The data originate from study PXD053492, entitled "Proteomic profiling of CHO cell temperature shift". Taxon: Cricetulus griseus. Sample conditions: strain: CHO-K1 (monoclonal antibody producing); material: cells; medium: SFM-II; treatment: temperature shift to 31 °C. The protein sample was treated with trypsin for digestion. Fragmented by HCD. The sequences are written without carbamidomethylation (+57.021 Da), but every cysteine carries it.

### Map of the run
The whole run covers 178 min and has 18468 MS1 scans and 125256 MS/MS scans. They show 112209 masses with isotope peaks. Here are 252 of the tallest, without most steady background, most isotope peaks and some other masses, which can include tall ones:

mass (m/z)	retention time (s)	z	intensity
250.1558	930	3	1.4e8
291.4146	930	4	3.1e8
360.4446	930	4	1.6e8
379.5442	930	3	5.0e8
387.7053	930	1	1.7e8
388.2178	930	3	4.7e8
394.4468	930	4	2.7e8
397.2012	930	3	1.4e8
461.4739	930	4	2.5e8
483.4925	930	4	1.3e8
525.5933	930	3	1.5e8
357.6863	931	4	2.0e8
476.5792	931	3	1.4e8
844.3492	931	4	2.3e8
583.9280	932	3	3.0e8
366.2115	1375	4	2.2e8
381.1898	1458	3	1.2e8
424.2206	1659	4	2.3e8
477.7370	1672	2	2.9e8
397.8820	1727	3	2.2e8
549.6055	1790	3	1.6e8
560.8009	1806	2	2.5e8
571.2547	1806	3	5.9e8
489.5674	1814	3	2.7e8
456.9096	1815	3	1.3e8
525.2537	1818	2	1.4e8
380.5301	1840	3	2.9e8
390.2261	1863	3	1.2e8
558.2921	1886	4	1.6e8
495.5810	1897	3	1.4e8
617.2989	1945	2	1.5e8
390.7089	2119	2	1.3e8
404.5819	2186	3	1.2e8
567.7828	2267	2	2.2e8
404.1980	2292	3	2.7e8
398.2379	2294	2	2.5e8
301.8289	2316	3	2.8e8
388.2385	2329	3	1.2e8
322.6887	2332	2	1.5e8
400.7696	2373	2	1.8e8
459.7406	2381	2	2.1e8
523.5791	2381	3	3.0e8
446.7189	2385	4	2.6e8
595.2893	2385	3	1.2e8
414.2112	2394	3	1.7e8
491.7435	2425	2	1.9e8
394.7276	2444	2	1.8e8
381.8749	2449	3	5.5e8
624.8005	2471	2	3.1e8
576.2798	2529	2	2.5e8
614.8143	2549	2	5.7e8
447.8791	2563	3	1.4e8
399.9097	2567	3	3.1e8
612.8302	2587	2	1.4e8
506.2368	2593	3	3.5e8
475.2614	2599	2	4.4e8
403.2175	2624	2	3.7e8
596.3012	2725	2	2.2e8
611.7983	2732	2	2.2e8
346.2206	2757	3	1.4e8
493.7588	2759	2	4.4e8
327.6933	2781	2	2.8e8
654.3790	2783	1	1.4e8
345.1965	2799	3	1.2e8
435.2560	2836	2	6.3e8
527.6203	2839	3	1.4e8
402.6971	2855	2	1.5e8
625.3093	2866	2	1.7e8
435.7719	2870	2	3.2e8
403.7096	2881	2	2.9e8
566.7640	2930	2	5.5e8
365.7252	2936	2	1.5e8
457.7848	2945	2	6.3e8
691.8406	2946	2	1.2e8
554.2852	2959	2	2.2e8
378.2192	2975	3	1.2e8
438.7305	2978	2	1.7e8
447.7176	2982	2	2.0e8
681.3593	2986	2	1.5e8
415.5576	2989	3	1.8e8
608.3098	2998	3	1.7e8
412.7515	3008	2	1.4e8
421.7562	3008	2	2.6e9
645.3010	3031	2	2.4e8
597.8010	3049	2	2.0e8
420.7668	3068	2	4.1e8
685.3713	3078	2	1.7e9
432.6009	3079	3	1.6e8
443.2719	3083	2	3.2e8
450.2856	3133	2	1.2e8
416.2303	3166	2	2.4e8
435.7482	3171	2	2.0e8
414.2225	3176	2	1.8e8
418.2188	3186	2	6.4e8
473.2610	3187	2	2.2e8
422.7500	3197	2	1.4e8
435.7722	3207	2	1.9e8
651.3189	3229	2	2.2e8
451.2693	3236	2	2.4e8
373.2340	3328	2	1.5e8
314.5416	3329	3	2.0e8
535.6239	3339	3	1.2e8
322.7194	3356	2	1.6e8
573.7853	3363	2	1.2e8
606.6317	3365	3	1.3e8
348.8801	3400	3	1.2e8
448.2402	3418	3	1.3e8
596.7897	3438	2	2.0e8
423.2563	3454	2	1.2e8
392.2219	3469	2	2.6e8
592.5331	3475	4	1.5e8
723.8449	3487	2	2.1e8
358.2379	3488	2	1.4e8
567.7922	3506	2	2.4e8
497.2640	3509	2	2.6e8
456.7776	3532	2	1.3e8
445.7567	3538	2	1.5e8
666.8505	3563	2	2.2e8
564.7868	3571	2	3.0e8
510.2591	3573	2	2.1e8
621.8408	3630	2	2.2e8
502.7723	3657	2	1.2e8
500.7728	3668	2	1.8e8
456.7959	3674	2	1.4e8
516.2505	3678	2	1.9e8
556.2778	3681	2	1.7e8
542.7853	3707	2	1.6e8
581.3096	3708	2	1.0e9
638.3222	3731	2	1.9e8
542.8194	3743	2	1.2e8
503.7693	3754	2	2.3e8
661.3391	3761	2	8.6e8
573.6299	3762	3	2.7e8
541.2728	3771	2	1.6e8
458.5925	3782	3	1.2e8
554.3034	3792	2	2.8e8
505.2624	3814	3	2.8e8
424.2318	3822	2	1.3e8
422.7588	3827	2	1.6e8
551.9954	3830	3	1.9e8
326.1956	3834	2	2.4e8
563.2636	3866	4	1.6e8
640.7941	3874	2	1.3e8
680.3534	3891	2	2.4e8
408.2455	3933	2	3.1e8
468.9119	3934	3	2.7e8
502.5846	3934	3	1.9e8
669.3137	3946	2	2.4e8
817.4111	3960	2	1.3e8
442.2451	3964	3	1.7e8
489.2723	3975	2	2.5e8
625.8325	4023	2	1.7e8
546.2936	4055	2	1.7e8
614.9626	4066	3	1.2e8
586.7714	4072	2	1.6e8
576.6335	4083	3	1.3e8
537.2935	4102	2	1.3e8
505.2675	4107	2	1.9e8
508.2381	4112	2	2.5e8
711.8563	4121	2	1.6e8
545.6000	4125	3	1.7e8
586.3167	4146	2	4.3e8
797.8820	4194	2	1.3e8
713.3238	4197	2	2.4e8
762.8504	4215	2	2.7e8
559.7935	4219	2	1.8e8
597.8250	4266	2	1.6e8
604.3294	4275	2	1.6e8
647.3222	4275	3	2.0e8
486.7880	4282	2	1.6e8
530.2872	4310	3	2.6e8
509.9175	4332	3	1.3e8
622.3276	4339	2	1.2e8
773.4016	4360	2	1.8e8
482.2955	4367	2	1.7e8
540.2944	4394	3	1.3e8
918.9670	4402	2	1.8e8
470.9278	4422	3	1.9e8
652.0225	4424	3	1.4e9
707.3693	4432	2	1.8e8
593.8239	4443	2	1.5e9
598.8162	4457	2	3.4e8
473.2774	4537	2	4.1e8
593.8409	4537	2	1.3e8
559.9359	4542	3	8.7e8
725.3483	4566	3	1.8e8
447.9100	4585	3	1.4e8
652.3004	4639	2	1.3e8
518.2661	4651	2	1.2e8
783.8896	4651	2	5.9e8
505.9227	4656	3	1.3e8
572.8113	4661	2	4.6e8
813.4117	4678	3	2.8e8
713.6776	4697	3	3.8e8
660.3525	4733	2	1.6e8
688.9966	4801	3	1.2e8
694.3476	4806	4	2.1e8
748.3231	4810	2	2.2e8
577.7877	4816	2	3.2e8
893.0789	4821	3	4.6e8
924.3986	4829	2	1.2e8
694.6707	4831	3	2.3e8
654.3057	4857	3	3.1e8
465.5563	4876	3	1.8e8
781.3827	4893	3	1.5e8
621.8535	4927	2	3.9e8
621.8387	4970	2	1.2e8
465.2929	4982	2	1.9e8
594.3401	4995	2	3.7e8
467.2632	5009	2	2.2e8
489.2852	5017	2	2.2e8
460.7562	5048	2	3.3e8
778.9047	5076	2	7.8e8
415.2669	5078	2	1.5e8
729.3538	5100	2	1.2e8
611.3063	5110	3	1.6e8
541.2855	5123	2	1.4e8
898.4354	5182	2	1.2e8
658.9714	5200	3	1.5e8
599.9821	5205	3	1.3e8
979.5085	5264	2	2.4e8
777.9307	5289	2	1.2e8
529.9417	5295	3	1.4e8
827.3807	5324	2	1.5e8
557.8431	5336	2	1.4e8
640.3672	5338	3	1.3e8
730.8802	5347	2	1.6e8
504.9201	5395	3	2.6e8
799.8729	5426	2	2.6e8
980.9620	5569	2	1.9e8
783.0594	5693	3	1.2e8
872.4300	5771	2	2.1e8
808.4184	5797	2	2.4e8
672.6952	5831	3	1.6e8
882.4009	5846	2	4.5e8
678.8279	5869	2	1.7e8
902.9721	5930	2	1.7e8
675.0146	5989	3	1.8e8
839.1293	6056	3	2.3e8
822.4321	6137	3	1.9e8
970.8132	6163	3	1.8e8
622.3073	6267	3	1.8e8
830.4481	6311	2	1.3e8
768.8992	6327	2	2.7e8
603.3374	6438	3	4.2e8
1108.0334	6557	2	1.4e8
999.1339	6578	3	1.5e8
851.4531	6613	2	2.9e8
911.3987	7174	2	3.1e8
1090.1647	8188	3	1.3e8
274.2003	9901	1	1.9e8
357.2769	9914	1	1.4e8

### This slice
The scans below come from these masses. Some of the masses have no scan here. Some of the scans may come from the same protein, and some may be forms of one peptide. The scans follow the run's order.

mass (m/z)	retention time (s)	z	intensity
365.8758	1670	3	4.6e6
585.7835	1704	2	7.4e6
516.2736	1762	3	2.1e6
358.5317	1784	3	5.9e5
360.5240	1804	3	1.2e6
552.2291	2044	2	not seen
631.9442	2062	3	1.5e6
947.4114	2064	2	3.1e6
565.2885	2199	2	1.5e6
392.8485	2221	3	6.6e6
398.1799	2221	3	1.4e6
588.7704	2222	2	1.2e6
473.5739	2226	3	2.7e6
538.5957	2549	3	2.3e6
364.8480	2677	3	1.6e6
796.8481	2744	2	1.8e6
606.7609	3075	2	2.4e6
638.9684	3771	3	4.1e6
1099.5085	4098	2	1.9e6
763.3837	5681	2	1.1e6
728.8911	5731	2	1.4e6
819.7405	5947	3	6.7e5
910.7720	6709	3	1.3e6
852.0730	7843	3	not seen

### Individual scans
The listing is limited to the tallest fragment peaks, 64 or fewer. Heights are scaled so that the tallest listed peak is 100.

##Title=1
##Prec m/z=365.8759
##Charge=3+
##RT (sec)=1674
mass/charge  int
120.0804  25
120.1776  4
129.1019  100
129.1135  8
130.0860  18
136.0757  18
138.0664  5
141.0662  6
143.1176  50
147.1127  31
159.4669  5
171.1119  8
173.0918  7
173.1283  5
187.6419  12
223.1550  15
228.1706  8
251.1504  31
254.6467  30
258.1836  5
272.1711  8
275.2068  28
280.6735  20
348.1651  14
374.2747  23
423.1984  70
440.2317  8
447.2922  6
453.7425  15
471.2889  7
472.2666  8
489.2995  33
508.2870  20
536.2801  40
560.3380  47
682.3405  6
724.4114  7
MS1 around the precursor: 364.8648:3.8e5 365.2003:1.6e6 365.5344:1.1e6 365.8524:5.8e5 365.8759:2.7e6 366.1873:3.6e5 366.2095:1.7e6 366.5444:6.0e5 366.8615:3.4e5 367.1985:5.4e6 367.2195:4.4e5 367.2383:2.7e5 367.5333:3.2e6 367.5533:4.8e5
Top hit: HLDGIADVKK - high
Source protein: Protein SGT1 homolog (Sugt1, A0A8C2MWC2)
Peak assignments: 129.1019 [y1-H2O], 423.1984 [b4], 143.1176 [internal GI-CO], 560.3380 [y5], 536.2801 [b5], 489.2995 [y4], 147.1127 [y1], 251.1504 [b2], 275.2068 [y2], 374.2747 [y3], 508.2870 [a5], 280.6735 [y5++], 130.0860 [y1-NH3], 223.1550 [a2], 348.1651 [b3-H2O], 187.6419 [y3++], 228.1706 [internal VK], 171.1119 [internal GI], 471.2889 [y4-H2O], 258.1836 [y2-NH3]

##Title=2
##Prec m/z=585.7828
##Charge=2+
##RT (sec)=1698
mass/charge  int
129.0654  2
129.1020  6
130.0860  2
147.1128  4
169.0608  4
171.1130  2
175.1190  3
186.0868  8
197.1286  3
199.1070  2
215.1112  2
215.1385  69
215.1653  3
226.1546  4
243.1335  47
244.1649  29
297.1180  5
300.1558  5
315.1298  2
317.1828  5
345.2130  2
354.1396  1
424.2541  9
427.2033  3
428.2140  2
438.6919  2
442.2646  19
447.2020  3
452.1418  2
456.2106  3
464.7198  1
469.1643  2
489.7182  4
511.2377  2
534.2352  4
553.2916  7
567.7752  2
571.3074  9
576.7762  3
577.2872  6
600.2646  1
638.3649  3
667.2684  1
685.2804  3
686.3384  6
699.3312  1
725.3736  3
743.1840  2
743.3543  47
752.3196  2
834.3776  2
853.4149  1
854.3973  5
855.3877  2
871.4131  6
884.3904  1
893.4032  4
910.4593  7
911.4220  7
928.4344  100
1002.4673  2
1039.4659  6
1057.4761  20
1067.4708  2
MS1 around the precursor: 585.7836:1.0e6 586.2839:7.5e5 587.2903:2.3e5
Top hit: LEGQGDEPTPK - high
Source protein: Protein SGT1 homolog (Sugt1, A0A8C2MWC2)
Peak assignments: 928.4344 [y9], 215.1385 [a2], 243.1335 [b2], 743.3543 [y7], 244.1649 [y2], 1057.4761 [y10], 442.2646 [y4], 571.3074 [y5], 424.2541 [y4-H2O], 186.0868 [internal GQ], 553.2916 [y5-H2O], 686.3384 [y6], 1039.4659 [y10-H2O], 871.4131 [y8], 129.1020 [y1-H2O], 297.1180 [internal EGQ-H2O], 300.1558 [b3], 147.1128 [y1], 226.1546 [y2-H2O], 456.2106 [y9-NH3++], 576.7762 [p-H2O++], 427.2033 [y8-H2O++], 315.1298 [internal EGQ], 130.0860 [y1-NH3], 428.2140 [b4], 199.1070 [internal PT], 345.2130 [y3], 171.1130 [internal PT-CO], 464.7198 [y9++], 600.2646 [b6]

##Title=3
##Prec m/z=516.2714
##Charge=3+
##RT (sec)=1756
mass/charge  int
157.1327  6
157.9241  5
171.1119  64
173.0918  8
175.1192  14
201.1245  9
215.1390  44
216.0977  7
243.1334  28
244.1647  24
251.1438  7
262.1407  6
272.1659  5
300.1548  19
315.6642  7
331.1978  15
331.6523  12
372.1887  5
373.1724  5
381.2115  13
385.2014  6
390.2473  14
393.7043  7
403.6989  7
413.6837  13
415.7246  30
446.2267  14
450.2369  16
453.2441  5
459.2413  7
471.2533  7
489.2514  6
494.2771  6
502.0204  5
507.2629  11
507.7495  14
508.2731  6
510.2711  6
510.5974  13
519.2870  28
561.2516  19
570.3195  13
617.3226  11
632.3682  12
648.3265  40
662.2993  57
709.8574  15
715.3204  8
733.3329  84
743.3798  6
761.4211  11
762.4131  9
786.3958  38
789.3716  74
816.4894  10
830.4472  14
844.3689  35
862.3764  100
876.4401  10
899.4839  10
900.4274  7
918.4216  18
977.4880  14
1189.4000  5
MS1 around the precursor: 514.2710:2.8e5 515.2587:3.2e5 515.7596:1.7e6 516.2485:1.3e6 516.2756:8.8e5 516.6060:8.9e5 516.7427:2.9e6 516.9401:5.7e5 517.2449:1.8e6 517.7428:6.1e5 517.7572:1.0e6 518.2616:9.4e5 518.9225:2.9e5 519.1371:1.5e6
Top hit: KGPSTVTDLEESKR - high
Source protein: AP-2 complex subunit alpha (Ap2a2, G3I3I0)
Peak assignments: 648.3265 [y5], 786.3958 [b8], 519.2870 [y4], 450.2369 [b9++], 709.8574 [y13++], 175.1192 [y1], 390.2473 [y3], 977.4880 [y8], 510.5974 [p-NH3+++], 381.2115 [y6++], 570.3195 [b6], 761.4211 [y6], 876.4401 [y7], 899.4839 [b9], 471.2533 [b5], 315.6642 [y5-H2O++], 251.1438 [y4-H2O++], 393.7043 [b8++], 489.2514 [y8++], 510.2711 [p-H2O+++], 453.2441 [b5-H2O]

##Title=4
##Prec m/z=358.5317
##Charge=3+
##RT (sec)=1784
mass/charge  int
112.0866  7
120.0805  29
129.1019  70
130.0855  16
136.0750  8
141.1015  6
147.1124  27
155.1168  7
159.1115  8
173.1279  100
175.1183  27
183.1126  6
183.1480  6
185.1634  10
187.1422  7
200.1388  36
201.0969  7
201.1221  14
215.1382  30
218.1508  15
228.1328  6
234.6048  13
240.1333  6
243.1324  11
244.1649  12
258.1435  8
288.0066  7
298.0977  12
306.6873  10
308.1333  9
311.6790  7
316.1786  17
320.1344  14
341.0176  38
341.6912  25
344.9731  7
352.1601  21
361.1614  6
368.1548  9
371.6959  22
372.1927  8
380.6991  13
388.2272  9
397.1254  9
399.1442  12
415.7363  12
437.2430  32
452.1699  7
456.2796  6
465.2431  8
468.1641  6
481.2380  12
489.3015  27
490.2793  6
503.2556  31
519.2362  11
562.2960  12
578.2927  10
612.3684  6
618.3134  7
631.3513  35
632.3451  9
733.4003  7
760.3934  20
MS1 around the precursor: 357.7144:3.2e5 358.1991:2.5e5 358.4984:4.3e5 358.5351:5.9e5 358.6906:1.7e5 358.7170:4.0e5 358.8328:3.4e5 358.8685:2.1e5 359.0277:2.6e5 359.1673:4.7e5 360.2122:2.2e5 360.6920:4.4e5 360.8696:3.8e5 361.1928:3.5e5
Top hit: SLIEKDVNR - fairly high
Source protein: TBC1 domain family member 15 (Tbc1d15, A0A8C2MJC3)
Peak assignments: 173.1279 [a2], 631.3513 [y5], 437.2430 [y7++], 503.2556 [y4], 175.1183 [y1], 371.6959 [y6-H2O++], 760.3934 [y6], 316.1786 [y5++], 201.1221 [b2], 380.6991 [y6++], 388.2272 [y3], 112.0866 [imm. R-NH3], 183.1126 [b2-H2O]

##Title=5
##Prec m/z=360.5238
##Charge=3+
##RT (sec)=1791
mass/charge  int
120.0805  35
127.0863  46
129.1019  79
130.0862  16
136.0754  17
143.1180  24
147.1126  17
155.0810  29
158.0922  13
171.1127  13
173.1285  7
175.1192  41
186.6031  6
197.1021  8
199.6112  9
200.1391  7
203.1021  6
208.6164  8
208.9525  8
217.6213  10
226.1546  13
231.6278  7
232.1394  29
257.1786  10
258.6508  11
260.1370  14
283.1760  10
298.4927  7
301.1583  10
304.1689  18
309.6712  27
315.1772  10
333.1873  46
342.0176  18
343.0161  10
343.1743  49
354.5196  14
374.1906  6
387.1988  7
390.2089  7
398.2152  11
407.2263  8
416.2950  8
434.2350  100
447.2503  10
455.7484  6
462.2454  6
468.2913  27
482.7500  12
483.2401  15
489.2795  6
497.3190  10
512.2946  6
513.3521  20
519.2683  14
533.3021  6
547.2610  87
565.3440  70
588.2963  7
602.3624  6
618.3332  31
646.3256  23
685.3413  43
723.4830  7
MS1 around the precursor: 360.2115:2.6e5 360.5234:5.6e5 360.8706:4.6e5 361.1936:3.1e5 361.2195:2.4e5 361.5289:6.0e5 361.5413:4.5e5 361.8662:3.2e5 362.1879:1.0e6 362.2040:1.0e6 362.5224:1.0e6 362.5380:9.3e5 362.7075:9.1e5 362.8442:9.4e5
Top hit: GREFGVTTGR - high
Source protein: Adenylosuccinate synthetase isozyme 2 (ADSS, V5QSN9)
Peak assignments: 434.2350 [y4], 547.2610 [b5], 343.1743 [b3], 333.1873 [y3], 175.1192 [y1], 120.0805 [imm. F], 618.3332 [a6], 232.1394 [y2], 646.3256 [b6], 354.5196 [p-H2O+++], 519.2683 [a5], 158.0922 [y1-NH3], 217.6213 [y4++], 315.1772 [a3], 197.1021 [b2-NH3], 208.6164 [y4-H2O++], 533.3021 [y5], 374.1906 [b7++]

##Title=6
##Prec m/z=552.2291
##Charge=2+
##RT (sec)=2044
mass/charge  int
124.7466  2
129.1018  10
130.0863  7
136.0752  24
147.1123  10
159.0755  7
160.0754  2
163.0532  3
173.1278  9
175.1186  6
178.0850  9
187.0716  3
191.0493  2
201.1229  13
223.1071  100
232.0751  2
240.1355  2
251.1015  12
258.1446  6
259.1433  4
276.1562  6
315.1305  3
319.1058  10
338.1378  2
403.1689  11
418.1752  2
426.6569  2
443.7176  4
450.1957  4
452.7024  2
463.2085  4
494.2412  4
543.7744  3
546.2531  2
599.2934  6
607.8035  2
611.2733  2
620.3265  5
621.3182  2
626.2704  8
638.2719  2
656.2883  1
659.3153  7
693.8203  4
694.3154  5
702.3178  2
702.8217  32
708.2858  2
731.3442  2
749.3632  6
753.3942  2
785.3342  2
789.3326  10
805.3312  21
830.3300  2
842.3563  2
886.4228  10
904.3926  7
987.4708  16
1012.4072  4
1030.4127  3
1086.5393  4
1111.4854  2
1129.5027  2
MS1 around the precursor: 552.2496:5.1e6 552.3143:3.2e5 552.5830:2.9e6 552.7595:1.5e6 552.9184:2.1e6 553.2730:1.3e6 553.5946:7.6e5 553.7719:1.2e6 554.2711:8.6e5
Top hit: DAQYYCQR - fairly high
Source protein: Protein SGT1 homolog (Sugt1, A0A8C2MWC2)
Peak assignments: 136.0752 [imm. Y], 789.3326 [y5], 626.2704 [y4], 159.0755 [a2], 175.1186 [y1], 463.2085 [y3], 187.0716 [b2], 315.1305 [b3]

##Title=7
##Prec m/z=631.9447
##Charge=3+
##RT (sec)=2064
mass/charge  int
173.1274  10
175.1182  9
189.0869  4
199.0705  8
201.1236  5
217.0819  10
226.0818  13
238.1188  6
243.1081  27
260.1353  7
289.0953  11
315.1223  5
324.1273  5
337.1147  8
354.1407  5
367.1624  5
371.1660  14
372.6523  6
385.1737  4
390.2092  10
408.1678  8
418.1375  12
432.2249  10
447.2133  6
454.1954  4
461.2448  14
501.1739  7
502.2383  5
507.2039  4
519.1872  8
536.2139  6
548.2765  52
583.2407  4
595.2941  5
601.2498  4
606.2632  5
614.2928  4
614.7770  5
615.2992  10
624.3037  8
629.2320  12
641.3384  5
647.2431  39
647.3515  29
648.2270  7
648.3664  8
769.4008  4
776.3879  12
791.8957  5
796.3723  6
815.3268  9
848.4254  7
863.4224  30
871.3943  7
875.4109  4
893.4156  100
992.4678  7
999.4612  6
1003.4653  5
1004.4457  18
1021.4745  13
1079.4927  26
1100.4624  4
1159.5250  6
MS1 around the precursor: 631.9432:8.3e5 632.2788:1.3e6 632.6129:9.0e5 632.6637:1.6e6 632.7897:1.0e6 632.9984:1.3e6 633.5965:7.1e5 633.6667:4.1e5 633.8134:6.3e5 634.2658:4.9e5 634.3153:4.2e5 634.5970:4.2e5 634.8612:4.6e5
Top hit: CQETQPASESEVSASQR - high
Source protein: Protein SGT1 homolog (Sugt1, A0A8C2MWC2)
Peak assignments: 548.2765 [y5], 647.2431 [b5], 863.4224 [y8], 647.3515 [y6], 1079.4927 [y10], 461.2448 [y4], 776.3879 [y7], 418.1375 [b3], 629.2320 [b5-H2O], 289.0953 [b2], 217.0819 [internal SE], 390.2092 [y3], 175.1182 [y1], 815.3268 [b7], 519.1872 [b4], 199.0705 [internal SE-H2O], 501.1739 [b4-H2O], 992.4678 [y9], 385.1737 [internal PASE], 189.0869 [internal SE-CO]

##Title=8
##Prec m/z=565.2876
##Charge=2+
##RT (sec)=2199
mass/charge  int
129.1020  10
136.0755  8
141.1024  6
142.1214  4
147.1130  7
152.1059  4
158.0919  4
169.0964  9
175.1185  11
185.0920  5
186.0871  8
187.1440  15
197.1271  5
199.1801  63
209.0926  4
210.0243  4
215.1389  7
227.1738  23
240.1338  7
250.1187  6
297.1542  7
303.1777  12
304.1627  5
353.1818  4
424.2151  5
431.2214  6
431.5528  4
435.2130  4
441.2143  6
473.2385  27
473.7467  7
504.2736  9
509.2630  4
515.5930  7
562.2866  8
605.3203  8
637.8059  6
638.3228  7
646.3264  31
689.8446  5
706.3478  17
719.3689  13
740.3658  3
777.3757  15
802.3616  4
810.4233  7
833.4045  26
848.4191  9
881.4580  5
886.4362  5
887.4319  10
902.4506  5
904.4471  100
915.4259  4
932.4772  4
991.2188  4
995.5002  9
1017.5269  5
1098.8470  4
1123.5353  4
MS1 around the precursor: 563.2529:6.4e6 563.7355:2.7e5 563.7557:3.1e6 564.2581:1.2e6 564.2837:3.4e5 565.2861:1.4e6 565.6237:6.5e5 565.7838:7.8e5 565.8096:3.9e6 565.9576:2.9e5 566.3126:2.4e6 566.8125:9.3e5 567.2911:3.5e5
Top hit: [Acetyl]-AAPAAGSATSQR - fairly high
Source protein: Protein SGT1 homolog (Sugt1, A0A8C2MWC2)
Peak assignments: 473.2385 [y10++], 706.3478 [y7], 777.3757 [y8], 303.1777 [y2], 175.1185 [y1], 848.4191 [y9], 562.2866 [y5], 185.0920 [b2], 424.2151 [b5], 353.1818 [b4], 158.0919 [y1-NH3], 740.3658 [b9]

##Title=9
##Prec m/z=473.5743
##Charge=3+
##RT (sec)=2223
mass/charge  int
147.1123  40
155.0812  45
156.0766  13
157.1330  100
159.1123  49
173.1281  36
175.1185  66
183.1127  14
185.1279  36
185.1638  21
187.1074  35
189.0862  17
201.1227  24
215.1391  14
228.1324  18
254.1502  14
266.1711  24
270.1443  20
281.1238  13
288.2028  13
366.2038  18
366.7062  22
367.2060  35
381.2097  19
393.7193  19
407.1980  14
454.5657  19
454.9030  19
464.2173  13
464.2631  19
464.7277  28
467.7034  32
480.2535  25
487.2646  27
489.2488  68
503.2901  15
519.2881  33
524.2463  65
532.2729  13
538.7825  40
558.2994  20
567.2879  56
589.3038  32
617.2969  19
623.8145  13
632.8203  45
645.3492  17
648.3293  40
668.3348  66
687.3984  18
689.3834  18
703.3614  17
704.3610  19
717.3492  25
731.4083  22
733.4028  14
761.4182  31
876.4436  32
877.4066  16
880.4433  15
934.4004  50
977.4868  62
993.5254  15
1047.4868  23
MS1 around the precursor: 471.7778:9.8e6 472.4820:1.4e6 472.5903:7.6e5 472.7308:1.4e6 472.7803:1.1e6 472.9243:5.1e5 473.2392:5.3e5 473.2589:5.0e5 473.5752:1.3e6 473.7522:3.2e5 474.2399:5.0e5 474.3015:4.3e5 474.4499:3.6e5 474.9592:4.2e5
Relative to scan 3, the neutral mass is about 128.09 Da lighter. Recurring here: that scan's y1, y4, y5, y6, y6++, y7, y8 and y8++.
Top hit: GPSTVTDLEESKR - high
Source protein: AP-2 complex subunit alpha (Ap2a2, G3I3I0)
Peak assignments: 489.2488 [y8++], 175.1185 [y1], 977.4868 [y8], 155.0812 [b2], 632.8203 [y11++], 538.7825 [y9++], 648.3293 [y5], 519.2881 [y4], 876.4436 [y7], 589.3038 [y10++], 761.4182 [y6], 381.2097 [y6++], 454.9030 [y12+++ M+1], 454.5657 [y12+++], 623.8145 [y11-H2O++]

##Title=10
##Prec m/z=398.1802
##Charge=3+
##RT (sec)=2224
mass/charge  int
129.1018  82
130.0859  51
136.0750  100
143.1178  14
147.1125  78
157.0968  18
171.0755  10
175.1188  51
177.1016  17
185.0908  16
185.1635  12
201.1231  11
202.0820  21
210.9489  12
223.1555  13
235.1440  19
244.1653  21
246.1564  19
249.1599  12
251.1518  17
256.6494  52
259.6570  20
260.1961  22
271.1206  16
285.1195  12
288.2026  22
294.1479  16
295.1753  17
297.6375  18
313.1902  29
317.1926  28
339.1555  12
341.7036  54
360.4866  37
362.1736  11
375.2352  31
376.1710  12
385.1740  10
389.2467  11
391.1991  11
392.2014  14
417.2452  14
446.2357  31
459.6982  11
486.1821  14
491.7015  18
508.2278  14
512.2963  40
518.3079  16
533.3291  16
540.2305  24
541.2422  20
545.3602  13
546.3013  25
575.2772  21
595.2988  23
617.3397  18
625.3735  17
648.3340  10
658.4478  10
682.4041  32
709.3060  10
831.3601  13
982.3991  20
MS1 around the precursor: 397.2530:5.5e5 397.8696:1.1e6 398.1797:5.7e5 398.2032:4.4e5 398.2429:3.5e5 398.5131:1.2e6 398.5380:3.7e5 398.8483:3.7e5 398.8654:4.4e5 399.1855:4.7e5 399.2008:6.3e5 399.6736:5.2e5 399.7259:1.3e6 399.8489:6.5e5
Top hit: LPSGEDYHM[Oxidation]K - high
Source protein: Protein SGT1 homolog (Sugt1, A0A8C2MWC2)
Peak assignments: 136.0750 [imm. Y], 129.1018 [y1-H2O], 147.1125 [y1], 130.0859 [y1-NH3], 360.4866 [y9+++], 540.2305 [y9++], 982.3991 [y8], 491.7015 [y8++], 297.6375 [y4++], 294.1479 [y2], 486.1821 [internal PSGED], 508.2278 [y9-CH4SO++], 831.3601 [y7-CH4SO], 709.3060 [y5]
Probably co-isolated: FRELAEEAAR, 3+, precursor 397.87. Ions: 175.1188 [y1], 246.1564 [y2], 317.1926 [y3], 446.2357 [y4], 546.3013 [b4], 575.2772 [y5], 617.3397 [b5]

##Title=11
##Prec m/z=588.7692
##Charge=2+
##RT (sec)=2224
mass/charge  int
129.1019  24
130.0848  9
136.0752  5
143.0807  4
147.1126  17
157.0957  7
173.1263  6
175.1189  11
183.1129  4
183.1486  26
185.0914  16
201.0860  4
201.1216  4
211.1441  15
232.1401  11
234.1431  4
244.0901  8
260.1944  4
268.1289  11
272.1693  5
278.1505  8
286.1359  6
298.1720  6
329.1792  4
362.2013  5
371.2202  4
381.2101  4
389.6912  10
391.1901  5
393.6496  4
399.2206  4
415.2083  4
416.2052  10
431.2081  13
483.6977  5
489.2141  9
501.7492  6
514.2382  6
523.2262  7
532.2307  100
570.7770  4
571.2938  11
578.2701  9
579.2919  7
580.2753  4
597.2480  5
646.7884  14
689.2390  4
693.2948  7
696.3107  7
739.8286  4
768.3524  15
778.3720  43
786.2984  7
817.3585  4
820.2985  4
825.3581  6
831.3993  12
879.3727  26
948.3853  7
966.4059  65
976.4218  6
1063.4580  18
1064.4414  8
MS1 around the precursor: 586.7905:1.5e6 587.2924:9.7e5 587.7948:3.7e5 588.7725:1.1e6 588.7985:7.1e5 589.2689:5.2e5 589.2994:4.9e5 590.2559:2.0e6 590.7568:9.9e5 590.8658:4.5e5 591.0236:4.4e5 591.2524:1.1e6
Against scan 10, the neutral mass is about 15.99 Da lighter. The peaks in common include scan 10's y1. Moved by the same mass, divided by the ion's charge: scan 10's y2 to 278.1505, y5 to 693.2948, y8 to 966.4059, y8++ to 483.6977, y9++ to 532.2307.
Top hit: LPSGEDYHMK - high
Source protein: Protein SGT1 homolog (Sugt1, A0A8C2MWC2)
Peak assignments: 532.2307 [y9++], 966.4059 [y8], 879.3727 [y7], 183.1486 [a2], 129.1019 [y1-H2O], 1063.4580 [y9], 147.1126 [y1], 185.0914 [internal PS], 211.1441 [b2], 578.2701 [y4], 130.0848 [y1-NH3], 278.1505 [y2], 693.2948 [y5], 157.0957 [internal PS-CO], 948.3853 [y8-H2O], 523.2262 [y9-H2O++], 298.1720 [b3], 483.6977 [y8++], 136.0752 [imm. Y], 415.2083 [y3]

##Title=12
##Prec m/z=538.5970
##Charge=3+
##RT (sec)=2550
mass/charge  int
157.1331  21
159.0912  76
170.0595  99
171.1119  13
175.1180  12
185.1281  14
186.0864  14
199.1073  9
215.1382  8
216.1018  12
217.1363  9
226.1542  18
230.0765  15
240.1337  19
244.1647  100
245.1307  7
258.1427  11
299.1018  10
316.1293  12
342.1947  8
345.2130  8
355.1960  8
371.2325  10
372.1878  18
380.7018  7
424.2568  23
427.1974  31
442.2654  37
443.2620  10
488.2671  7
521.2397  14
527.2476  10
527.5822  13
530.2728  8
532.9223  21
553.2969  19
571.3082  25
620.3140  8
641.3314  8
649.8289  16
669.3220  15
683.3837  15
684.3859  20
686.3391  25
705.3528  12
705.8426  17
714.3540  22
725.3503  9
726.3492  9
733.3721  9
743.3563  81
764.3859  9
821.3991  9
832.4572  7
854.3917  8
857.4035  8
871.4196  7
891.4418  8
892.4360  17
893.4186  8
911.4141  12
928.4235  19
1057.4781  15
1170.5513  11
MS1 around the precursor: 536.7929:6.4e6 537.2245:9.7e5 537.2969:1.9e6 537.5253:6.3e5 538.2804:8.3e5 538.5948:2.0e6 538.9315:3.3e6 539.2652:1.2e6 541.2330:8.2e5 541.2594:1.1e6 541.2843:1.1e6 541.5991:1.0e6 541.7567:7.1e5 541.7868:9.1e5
Compared with scan 2, the neutral mass is about 443.22 Da heavier. Recurring here: scan 2's y2, y3, y4, y5, y7, y9 and y10. Moved by the same mass: that scan's b2 to 686.3391 (b5 here), b4 to 871.4196 (b7 here).
Top hit: WEKLEGQGDEPTPK - high
Source protein: Protein SGT1 homolog (Sugt1, A0A8C2MWC2)
Peak assignments: 244.1647 [y2], 743.3563 [y7], 159.0912 [imm. W], 442.2654 [y4], 427.1974 [b3-NH3], 686.3391 [b5], 571.3082 [y5], 424.2568 [y4-H2O], 714.3540 [y13++], 532.9223 [p-NH3+++], 553.2969 [y5-H2O], 240.1337 [internal EK-H2O], 928.4235 [y9], 226.1542 [y2-H2O], 372.1878 [b6++], 705.8426 [y13-NH3++], 649.8289 [y12++], 1057.4781 [y10], 669.3220 [b5-NH3], 186.0864 [internal GQ], 171.1119 [internal PT-CO], 316.1293 [b2], 911.4141 [b8-NH3], 705.3528 [y13-H2O++], 1170.5513 [y11], 258.1427 [internal EK], 199.1073 [internal PT], 726.3492 [b6-NH3], 725.3503 [b6-H2O], 854.3917 [b7-NH3], 345.2130 [y3], 871.4196 [b7]

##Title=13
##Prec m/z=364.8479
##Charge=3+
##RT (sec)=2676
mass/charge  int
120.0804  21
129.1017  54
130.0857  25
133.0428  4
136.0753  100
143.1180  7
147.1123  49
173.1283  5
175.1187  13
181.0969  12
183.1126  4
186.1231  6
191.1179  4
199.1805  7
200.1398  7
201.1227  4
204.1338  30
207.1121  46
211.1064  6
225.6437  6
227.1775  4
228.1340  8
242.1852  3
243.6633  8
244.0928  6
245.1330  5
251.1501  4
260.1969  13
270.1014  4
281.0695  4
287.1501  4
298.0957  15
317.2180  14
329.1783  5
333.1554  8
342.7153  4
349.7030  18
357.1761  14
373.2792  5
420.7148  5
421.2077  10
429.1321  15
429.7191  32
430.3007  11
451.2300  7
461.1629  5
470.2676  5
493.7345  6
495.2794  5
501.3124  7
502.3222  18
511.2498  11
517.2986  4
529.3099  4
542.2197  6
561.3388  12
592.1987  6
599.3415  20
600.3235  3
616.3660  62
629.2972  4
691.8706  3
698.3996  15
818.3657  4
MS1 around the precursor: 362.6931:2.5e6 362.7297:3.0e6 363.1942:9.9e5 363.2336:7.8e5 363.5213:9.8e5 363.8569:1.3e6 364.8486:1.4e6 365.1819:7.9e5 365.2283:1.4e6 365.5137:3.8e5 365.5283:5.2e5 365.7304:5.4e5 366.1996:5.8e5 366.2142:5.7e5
Top hit: AYCHMLLGK - high
Source protein: Protein SGT1 homolog (Sugt1, A0A8C2MWC2)
Peak assignments: 136.0753 [imm. Y], 129.1017 [y1-H2O], 147.1123 [y1], 207.1121 [a2], 429.7191 [y7++], 204.1338 [y2], 130.0857 [y1-NH3], 349.7030 [y6++], 698.3996 [y6], 298.0957 [internal CH], 317.2180 [y3], 561.3388 [y5], 430.3007 [y4], 511.2498 [y8++], 421.2077 [y7-NH3++], 186.1231 [y2-H2O], 592.1987 [internal YCHM], 542.2197 [internal CHML], 245.1330 [internal ML], 133.0428 [imm. C(cam)], 270.1014 [internal CH-CO]

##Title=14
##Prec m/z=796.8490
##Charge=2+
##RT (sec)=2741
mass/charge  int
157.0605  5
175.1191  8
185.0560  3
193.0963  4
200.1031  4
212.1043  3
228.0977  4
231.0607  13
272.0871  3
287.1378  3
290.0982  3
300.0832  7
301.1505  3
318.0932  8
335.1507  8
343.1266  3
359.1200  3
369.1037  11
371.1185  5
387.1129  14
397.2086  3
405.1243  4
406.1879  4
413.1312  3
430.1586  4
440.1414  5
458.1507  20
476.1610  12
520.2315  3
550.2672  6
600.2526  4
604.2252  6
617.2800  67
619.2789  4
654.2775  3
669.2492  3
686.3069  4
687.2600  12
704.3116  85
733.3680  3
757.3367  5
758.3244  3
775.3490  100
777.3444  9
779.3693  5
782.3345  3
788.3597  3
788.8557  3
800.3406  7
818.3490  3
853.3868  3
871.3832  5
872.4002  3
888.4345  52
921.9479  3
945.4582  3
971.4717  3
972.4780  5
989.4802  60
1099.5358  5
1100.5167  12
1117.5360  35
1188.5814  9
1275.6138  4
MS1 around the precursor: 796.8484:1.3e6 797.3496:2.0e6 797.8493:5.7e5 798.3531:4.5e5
Top hit: DDSSAQTLASPNACR - high
Source protein: TBC1 domain family member 15 (Tbc1d15, A0A8C2MJC3)
Peak assignments: 775.3490 [y7], 704.3116 [y6], 617.2800 [y5], 989.4802 [y9], 888.4345 [y8], 1117.5360 [y10], 458.1507 [b5-H2O], 387.1129 [b4-H2O], 231.0607 [b2], 687.2600 [b7-H2O], 1100.5167 [y10-NH3], 476.1610 [b5], 1188.5814 [y11], 318.0932 [b3], 335.1507 [y2], 175.1191 [y1], 300.0832 [b3-H2O], 800.3406 [b8-H2O], 604.2252 [b6], 550.2672 [y10-H2O++], 871.3832 [b9-H2O], 1099.5358 [y10-H2O], 757.3367 [y7-H2O], 686.3069 [y6-H2O], 406.1879 [y3], 200.1031 [internal AQ], 600.2526 [y5-NH3], 1275.6138 [y12], 405.1243 [b4], 290.0982 [a3], 212.1043 [internal PN], 301.1505 [internal AQT], 520.2315 [y4], 818.3490 [b8], 971.4717 [y9-H2O], 758.3244 [y7-NH3]

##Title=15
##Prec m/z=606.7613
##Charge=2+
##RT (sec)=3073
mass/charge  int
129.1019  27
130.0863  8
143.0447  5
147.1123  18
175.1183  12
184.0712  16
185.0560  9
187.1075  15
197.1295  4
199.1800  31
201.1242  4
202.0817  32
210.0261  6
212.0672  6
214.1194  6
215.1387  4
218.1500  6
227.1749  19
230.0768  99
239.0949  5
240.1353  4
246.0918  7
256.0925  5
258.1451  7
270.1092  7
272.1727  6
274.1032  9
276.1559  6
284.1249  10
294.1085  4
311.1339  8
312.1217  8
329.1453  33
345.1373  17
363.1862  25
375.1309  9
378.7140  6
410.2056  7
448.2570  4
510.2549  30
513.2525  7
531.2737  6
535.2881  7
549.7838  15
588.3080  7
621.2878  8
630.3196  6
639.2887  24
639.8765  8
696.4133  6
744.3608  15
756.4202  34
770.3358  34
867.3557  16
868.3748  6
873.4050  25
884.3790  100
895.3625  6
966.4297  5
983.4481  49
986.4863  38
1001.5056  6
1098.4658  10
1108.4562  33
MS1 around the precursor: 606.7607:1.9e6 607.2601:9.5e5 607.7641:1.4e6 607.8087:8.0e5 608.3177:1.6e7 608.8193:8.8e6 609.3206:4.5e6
Top hit: NDVNMEFSEK - high
Source protein: Protein SGT1 homolog (Sugt1, A0A8C2MWC2)
Peak assignments: 884.3790 [y7], 230.0768 [b2], 983.4481 [y8], 770.3358 [y6], 329.1453 [b3], 202.0817 [a2], 510.2549 [y4], 129.1019 [y1-H2O], 363.1862 [y3], 147.1123 [y1], 867.3557 [y7-NH3], 1098.4658 [y9], 375.1309 [internal NME], 621.2878 [y5-H2O], 311.1339 [b3-H2O], 130.0863 [y1-NH3], 312.1217 [b3-NH3], 246.0918 [internal NM], 258.1451 [y2-H2O], 212.0672 [b2-H2O], 276.1559 [y2], 214.1194 [internal VN], 966.4297 [y8-NH3]
Probably co-isolated: LIIENQETPR, 2+, precursor 606.83. Ions: 175.1183 [y1], 227.1749 [b2], 272.1727 [y2], 630.3196 [y5], 744.3608 [y6], 873.4050 [y7], 986.4863 [y8]

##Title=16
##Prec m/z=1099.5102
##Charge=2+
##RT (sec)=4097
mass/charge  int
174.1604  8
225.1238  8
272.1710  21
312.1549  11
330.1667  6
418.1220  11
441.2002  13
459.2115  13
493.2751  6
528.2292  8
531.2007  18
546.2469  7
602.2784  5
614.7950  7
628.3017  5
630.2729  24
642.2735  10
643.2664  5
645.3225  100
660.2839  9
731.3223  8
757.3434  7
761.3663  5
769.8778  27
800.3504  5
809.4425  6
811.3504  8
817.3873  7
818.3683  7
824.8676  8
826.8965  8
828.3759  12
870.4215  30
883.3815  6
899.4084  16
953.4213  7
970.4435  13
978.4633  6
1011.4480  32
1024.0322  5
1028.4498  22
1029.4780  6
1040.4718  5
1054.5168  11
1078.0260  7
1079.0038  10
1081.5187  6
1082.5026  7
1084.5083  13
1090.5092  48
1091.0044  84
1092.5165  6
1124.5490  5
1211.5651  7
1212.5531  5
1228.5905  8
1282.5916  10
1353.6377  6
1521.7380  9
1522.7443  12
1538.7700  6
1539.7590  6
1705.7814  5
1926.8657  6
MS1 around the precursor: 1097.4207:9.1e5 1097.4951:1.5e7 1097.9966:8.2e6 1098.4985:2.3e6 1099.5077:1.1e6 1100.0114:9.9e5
Top hit: [Acetyl]-SISESNPAAASLPNGDCGRPR - high
Source protein: Adenylosuccinate synthetase isozyme 2 (ADSS, V5QSN9)
Peak assignments: 645.3225 [y5], 1091.0044 [p-NH3++], 1090.5092 [p-H2O++], 1011.4480 [y9-NH3], 870.4215 [y17++], 769.8778 [y15++], 1028.4498 [y9], 272.1710 [y2], 899.4084 [b9], 970.4435 [b10], 441.2002 [b4-H2O], 459.2115 [b4], 1522.7443 [y15-NH3 M+1], 828.3759 [b8], 312.1549 [b3-H2O], 642.2735 [b6-H2O], 1282.5916 [y12-NH3], 660.2839 [b6], 1521.7380 [y15-NH3], 826.8965 [y16++], 1228.5905 [y11], 225.1238 [b2-H2O], 528.2292 [b5-H2O], 811.3504 [b8-NH3], 953.4213 [b10-NH3], 1211.5651 [y11-NH3], 546.2469 [b5], 817.3873 [y7], 614.7950 [y11++], 757.3434 [b7], 978.4633 [y19++], 1926.8657 [b19], 1538.7700 [y15], 330.1667 [b3], 1353.6377 [y13-NH3], 628.3017 [y5-NH3], 800.3504 [y7-NH3], 1124.5490 [y10-NH3], 761.3663 [y15-NH3++], 643.2664 [b6-NH3], 1040.4718 [b11-NH3]

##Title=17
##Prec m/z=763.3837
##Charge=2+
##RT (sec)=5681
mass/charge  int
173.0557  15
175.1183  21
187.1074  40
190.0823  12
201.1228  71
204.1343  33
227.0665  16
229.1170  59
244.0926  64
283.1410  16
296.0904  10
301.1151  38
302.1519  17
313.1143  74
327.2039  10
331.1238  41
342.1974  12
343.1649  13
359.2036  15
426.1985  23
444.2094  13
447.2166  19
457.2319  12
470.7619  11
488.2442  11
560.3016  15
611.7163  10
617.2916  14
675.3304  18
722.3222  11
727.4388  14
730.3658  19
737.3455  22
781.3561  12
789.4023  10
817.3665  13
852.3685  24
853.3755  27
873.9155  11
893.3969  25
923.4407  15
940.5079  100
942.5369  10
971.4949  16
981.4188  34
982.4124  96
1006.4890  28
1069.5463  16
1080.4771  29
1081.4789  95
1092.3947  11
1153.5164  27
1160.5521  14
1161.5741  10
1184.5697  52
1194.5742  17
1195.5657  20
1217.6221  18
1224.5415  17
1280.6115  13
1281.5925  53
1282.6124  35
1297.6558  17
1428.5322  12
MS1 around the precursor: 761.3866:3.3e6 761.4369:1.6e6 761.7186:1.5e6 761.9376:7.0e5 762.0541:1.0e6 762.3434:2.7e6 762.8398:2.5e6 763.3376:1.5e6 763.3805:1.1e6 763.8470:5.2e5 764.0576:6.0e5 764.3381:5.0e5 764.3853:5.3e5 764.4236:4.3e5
Top hit: DIIDEPILEEPSR - fairly high
Source protein: Double-strand-break repair protein rad21 homolog isoform X2 (Rad21, A0A9J7K1S2)
Peak assignments: 940.5079 [y8], 201.1228 [a2], 229.1170 [b2], 1184.5697 [y10], 175.1183 [y1], 730.3658 [y6], 1297.6558 [y11], 1069.5463 [y9], 359.2036 [y3], 617.2916 [y5], 1280.6115 [y11-NH3], 457.2319 [b4], 342.1974 [b3], 488.2442 [y4], 470.7619 [y8++]
Probably co-isolated: DQSLVEDMNSMVR, 2+, precursor 762.34. Ions: 244.0926 [b2], 331.1238 [b3], 444.2094 [b4], 737.3455 [y6], 852.3685 [y7], 1080.4771 [y9]

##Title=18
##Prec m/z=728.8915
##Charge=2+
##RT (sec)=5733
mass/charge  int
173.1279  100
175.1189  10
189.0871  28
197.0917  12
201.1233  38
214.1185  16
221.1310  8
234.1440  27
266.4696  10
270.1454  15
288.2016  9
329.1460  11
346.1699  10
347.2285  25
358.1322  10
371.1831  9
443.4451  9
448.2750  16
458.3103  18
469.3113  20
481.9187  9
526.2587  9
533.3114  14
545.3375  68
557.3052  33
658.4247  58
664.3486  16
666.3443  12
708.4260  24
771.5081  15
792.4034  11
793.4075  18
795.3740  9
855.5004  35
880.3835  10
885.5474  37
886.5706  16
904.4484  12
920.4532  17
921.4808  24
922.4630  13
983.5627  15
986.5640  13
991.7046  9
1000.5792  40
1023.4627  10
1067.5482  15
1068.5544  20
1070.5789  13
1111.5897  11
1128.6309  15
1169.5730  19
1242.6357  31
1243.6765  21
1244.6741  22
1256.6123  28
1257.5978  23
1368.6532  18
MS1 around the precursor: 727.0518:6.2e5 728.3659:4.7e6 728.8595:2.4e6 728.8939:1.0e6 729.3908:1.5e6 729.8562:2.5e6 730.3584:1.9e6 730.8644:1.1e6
Top hit: VNDQDNLISGILR - high
Source protein: TBC1 domain family member 15 (Tbc1d15, A0A8C2MJC3)
Peak assignments: 545.3375 [y5], 658.4247 [y6], 1000.5792 [y9], 885.5474 [y8], 1244.6741 [y11 M+1], 1243.6765 [y11], 1169.5730 [b11], 458.3103 [y4], 214.1185 [b2], 771.5081 [y7], 1128.6309 [y10], 983.5627 [y9-NH3], 197.0917 [b2-NH3], 1111.5897 [y10-NH3], 329.1460 [b3], 175.1189 [y1], 288.2016 [y2]

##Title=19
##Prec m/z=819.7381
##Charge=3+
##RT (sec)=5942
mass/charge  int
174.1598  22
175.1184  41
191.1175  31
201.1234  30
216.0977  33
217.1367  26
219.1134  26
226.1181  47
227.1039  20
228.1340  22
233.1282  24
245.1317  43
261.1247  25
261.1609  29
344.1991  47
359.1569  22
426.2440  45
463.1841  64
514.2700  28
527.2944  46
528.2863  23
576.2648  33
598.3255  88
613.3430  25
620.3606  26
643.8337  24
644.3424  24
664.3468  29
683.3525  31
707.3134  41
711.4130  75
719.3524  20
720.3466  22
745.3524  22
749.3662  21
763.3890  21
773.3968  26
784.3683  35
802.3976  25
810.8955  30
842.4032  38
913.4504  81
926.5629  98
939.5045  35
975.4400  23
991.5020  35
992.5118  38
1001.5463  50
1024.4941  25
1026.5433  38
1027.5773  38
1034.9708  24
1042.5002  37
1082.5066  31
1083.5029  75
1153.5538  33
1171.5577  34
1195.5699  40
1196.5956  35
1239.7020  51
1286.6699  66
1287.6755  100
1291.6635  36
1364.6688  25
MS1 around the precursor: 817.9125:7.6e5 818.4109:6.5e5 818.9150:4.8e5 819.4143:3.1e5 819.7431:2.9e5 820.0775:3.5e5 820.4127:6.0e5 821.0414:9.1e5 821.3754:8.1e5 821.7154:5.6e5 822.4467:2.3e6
Top hit: QQ[Deamidated]AIELTQEEPYSDIIATPGPR - low; else QQAIELTQ[Deamidated]EEPYSDIIATPGPR - very low; else Q[Deamidated]QAIELTQEEPYSDIIATPGPR - very low
Localization is not certain.
Source protein: Double-strand-break repair protein rad21 homolog isoform X2 (Rad21, A0A9J7K1S2)
Peak assignments for the first candidate: 1287.6755 [y12 M+1], 598.3255 [y6], 913.4504 [b8], 711.4130 [y7], 1286.6699 [y12], 527.2944 [y5], 426.2440 [y4], 175.1184 [y1], 1026.5433 [y10], 1042.5002 [b9], 1171.5577 [b10], 1153.5538 [b10-H2O], 576.2648 [internal PYSDI], 1024.4941 [b9-H2O], 643.8337 [y12++], 359.1569 [internal TQE]

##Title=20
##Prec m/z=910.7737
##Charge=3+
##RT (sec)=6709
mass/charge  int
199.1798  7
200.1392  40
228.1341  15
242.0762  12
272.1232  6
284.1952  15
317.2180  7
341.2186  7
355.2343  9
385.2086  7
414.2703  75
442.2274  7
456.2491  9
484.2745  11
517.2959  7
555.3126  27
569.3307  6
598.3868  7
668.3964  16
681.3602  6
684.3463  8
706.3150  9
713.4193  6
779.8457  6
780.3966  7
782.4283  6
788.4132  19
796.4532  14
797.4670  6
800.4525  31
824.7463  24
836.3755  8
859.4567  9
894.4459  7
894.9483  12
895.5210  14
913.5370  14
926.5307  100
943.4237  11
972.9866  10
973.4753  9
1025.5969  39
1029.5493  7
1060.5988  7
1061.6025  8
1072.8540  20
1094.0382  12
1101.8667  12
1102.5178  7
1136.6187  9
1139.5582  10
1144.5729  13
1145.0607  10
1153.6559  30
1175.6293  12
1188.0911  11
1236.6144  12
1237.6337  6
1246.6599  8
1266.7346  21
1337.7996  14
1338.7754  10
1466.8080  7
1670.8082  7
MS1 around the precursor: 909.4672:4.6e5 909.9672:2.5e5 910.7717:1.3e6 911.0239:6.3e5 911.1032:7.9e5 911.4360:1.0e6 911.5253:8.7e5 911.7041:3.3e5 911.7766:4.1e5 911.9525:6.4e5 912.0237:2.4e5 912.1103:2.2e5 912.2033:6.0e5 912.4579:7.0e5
Top hit: GSDPSTNQRPPSEMADFLSDAIPGLK - fairly high
Source protein: TBC1 domain family member 15 (Tbc1d15, A0A8C2MJC3)
Peak assignments: 414.2703 [y4], 800.4525 [y8], 913.5370 [y9], 895.5210 [y9-H2O], 894.9483 [y17++ M+1], 242.0762 [b3-H2O], 1175.6293 [y11], 943.4237 [b9], 1246.6599 [y12], 684.3463 [internal PSTNQR], 1061.6025 [y10 M+1], 1060.5988 [y10], 598.3868 [y6], 317.2180 [y3], 894.4459 [y17++], 713.4193 [y7], 782.4283 [y8-H2O]
Probably co-isolated: ALVAEALQVPQLAAEAVK, 2+, precursor 911.03. Ions: 284.1952 [b3], 355.2343 [b4], 484.2745 [b5], 517.2959 [y5], 555.3126 [b6], 668.3964 [b7], 796.4532 [b8], 926.5307 [y9], 1025.5969 [y10], 1153.6559 [y11], 1266.7346 [y12]

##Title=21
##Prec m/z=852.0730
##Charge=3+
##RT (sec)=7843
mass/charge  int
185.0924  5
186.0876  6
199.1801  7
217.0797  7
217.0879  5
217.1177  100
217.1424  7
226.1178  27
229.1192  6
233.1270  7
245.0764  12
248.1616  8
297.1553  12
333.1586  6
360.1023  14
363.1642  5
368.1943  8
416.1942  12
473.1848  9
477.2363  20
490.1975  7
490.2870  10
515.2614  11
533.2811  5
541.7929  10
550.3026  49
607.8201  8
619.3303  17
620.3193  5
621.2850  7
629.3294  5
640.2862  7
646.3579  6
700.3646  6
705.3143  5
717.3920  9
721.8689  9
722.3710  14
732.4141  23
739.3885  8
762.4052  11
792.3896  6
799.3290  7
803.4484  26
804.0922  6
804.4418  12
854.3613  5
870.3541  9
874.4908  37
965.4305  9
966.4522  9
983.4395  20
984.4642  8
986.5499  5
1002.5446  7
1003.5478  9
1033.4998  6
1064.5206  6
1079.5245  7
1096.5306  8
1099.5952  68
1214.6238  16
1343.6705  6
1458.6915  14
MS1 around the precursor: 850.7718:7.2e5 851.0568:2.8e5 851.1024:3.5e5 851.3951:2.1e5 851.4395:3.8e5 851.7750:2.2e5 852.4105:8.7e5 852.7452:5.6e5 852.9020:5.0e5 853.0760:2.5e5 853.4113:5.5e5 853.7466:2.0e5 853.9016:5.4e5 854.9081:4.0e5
Top hit: FSQSFSDALIDEDPQAALEELTK - high
Source protein: Protein SGT1 homolog (Sugt1, A0A8C2MWC2)
Peak assignments: 1099.5952 [y10], 550.3026 [y10++], 874.4908 [y8], 226.1178 [internal PQ], 803.4484 [y7], 732.4141 [y6], 983.4395 [b9], 619.3303 [y5], 1214.6238 [y11], 1458.6915 [y13], 360.1023 [internal DED], 245.0764 [internal DE], 297.1553 [internal PQA], 490.2870 [y4], 541.7929 [y10-NH3++], 870.3541 [b8], 965.4305 [b9-H2O], 1003.5478 [y9 M+1], 473.1848 [internal IDED], 248.1616 [y2], 368.1943 [internal PQAA], 1096.5306 [b10], 607.8201 [y11++], 1002.5446 [y9], 799.3290 [b7], 217.0797 [internal DE-CO], 229.1192 [internal ID], 1343.6705 [y12], 363.1642 [b3]

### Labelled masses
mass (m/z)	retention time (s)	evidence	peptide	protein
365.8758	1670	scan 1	HLDGIADVKK	Sugt1
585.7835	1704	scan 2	LEGQGDEPTPK	Sugt1
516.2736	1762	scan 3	KGPSTVTDLEESKR	Ap2a2
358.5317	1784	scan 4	SLIEKDVNR	Tbc1d15
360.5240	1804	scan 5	GREFGVTTGR	ADSS
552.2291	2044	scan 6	DAQYYCQR	Sugt1
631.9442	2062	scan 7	CQETQPASESEVSASQR	Sugt1
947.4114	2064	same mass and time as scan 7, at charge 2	CQETQPASESEVSASQR	Sugt1
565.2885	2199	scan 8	[Acetyl]-AAPAAGSATSQR	Sugt1
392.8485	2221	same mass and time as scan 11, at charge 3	LPSGEDYHMK	Sugt1
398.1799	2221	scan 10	LPSGEDYHM[Oxidation]K	Sugt1
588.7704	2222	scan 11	LPSGEDYHMK	Sugt1
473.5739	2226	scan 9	GPSTVTDLEESKR	Ap2a2
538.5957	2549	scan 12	WEKLEGQGDEPTPK	Sugt1
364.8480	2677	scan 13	AYCHMLLGK	Sugt1
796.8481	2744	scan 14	DDSSAQTLASPNACR	Tbc1d15
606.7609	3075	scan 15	NDVNMEFSEK	Sugt1
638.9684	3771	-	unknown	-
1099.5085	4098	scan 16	[Acetyl]-SISESNPAAASLPNGDCGRPR	ADSS
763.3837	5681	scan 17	DIIDEPILEEPSR	Rad21
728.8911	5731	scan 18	VNDQDNLISGILR	Tbc1d15
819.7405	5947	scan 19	QQ[Deamidated]AIELTQEEPYSDIIATPGPR (site uncertain)	Rad21
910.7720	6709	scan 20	GSDPSTNQRPPSEMADFLSDAIPGLK	Tbc1d15
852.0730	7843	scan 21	FSQSFSDALIDEDPQAALEELTK	Sugt1

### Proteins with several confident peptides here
- Scans 1, 2, 6, 7, 8, 10, 11, 12, 13, 15 and 21: 10 peptides of Protein SGT1 homolog (Sugt1, A0A8C2MWC2). These scans cover residues 2-36, 44-70, 122-138, 166-175, 183-192 and 225-238 of its 336 residues.
- Scans 3 and 9: 2 peptides of AP-2 complex subunit alpha (Ap2a2, G3I3I0). These scans cover residues 619-632 of its 938 residues.
- Scans 4, 14, 18 and 20: 4 peptides of TBC1 domain family member 15 (Tbc1d15, A0A8C2MJC3). These scans cover residues 27-39, 246-271, 392-400 and 655-669 of its 673 residues.
- Scans 5 and 16: 2 peptides of Adenylosuccinate synthetase isozyme 2 (ADSS, V5QSN9). These scans cover residues 2-22 and 325-334 of its 456 residues.
- Scans 17 and 19: 2 peptides of Double-strand-break repair protein rad21 homolog isoform X2 (Rad21, A0A9J7K1S2). These scans cover residues 442-454 and 611-632 of its 636 residues.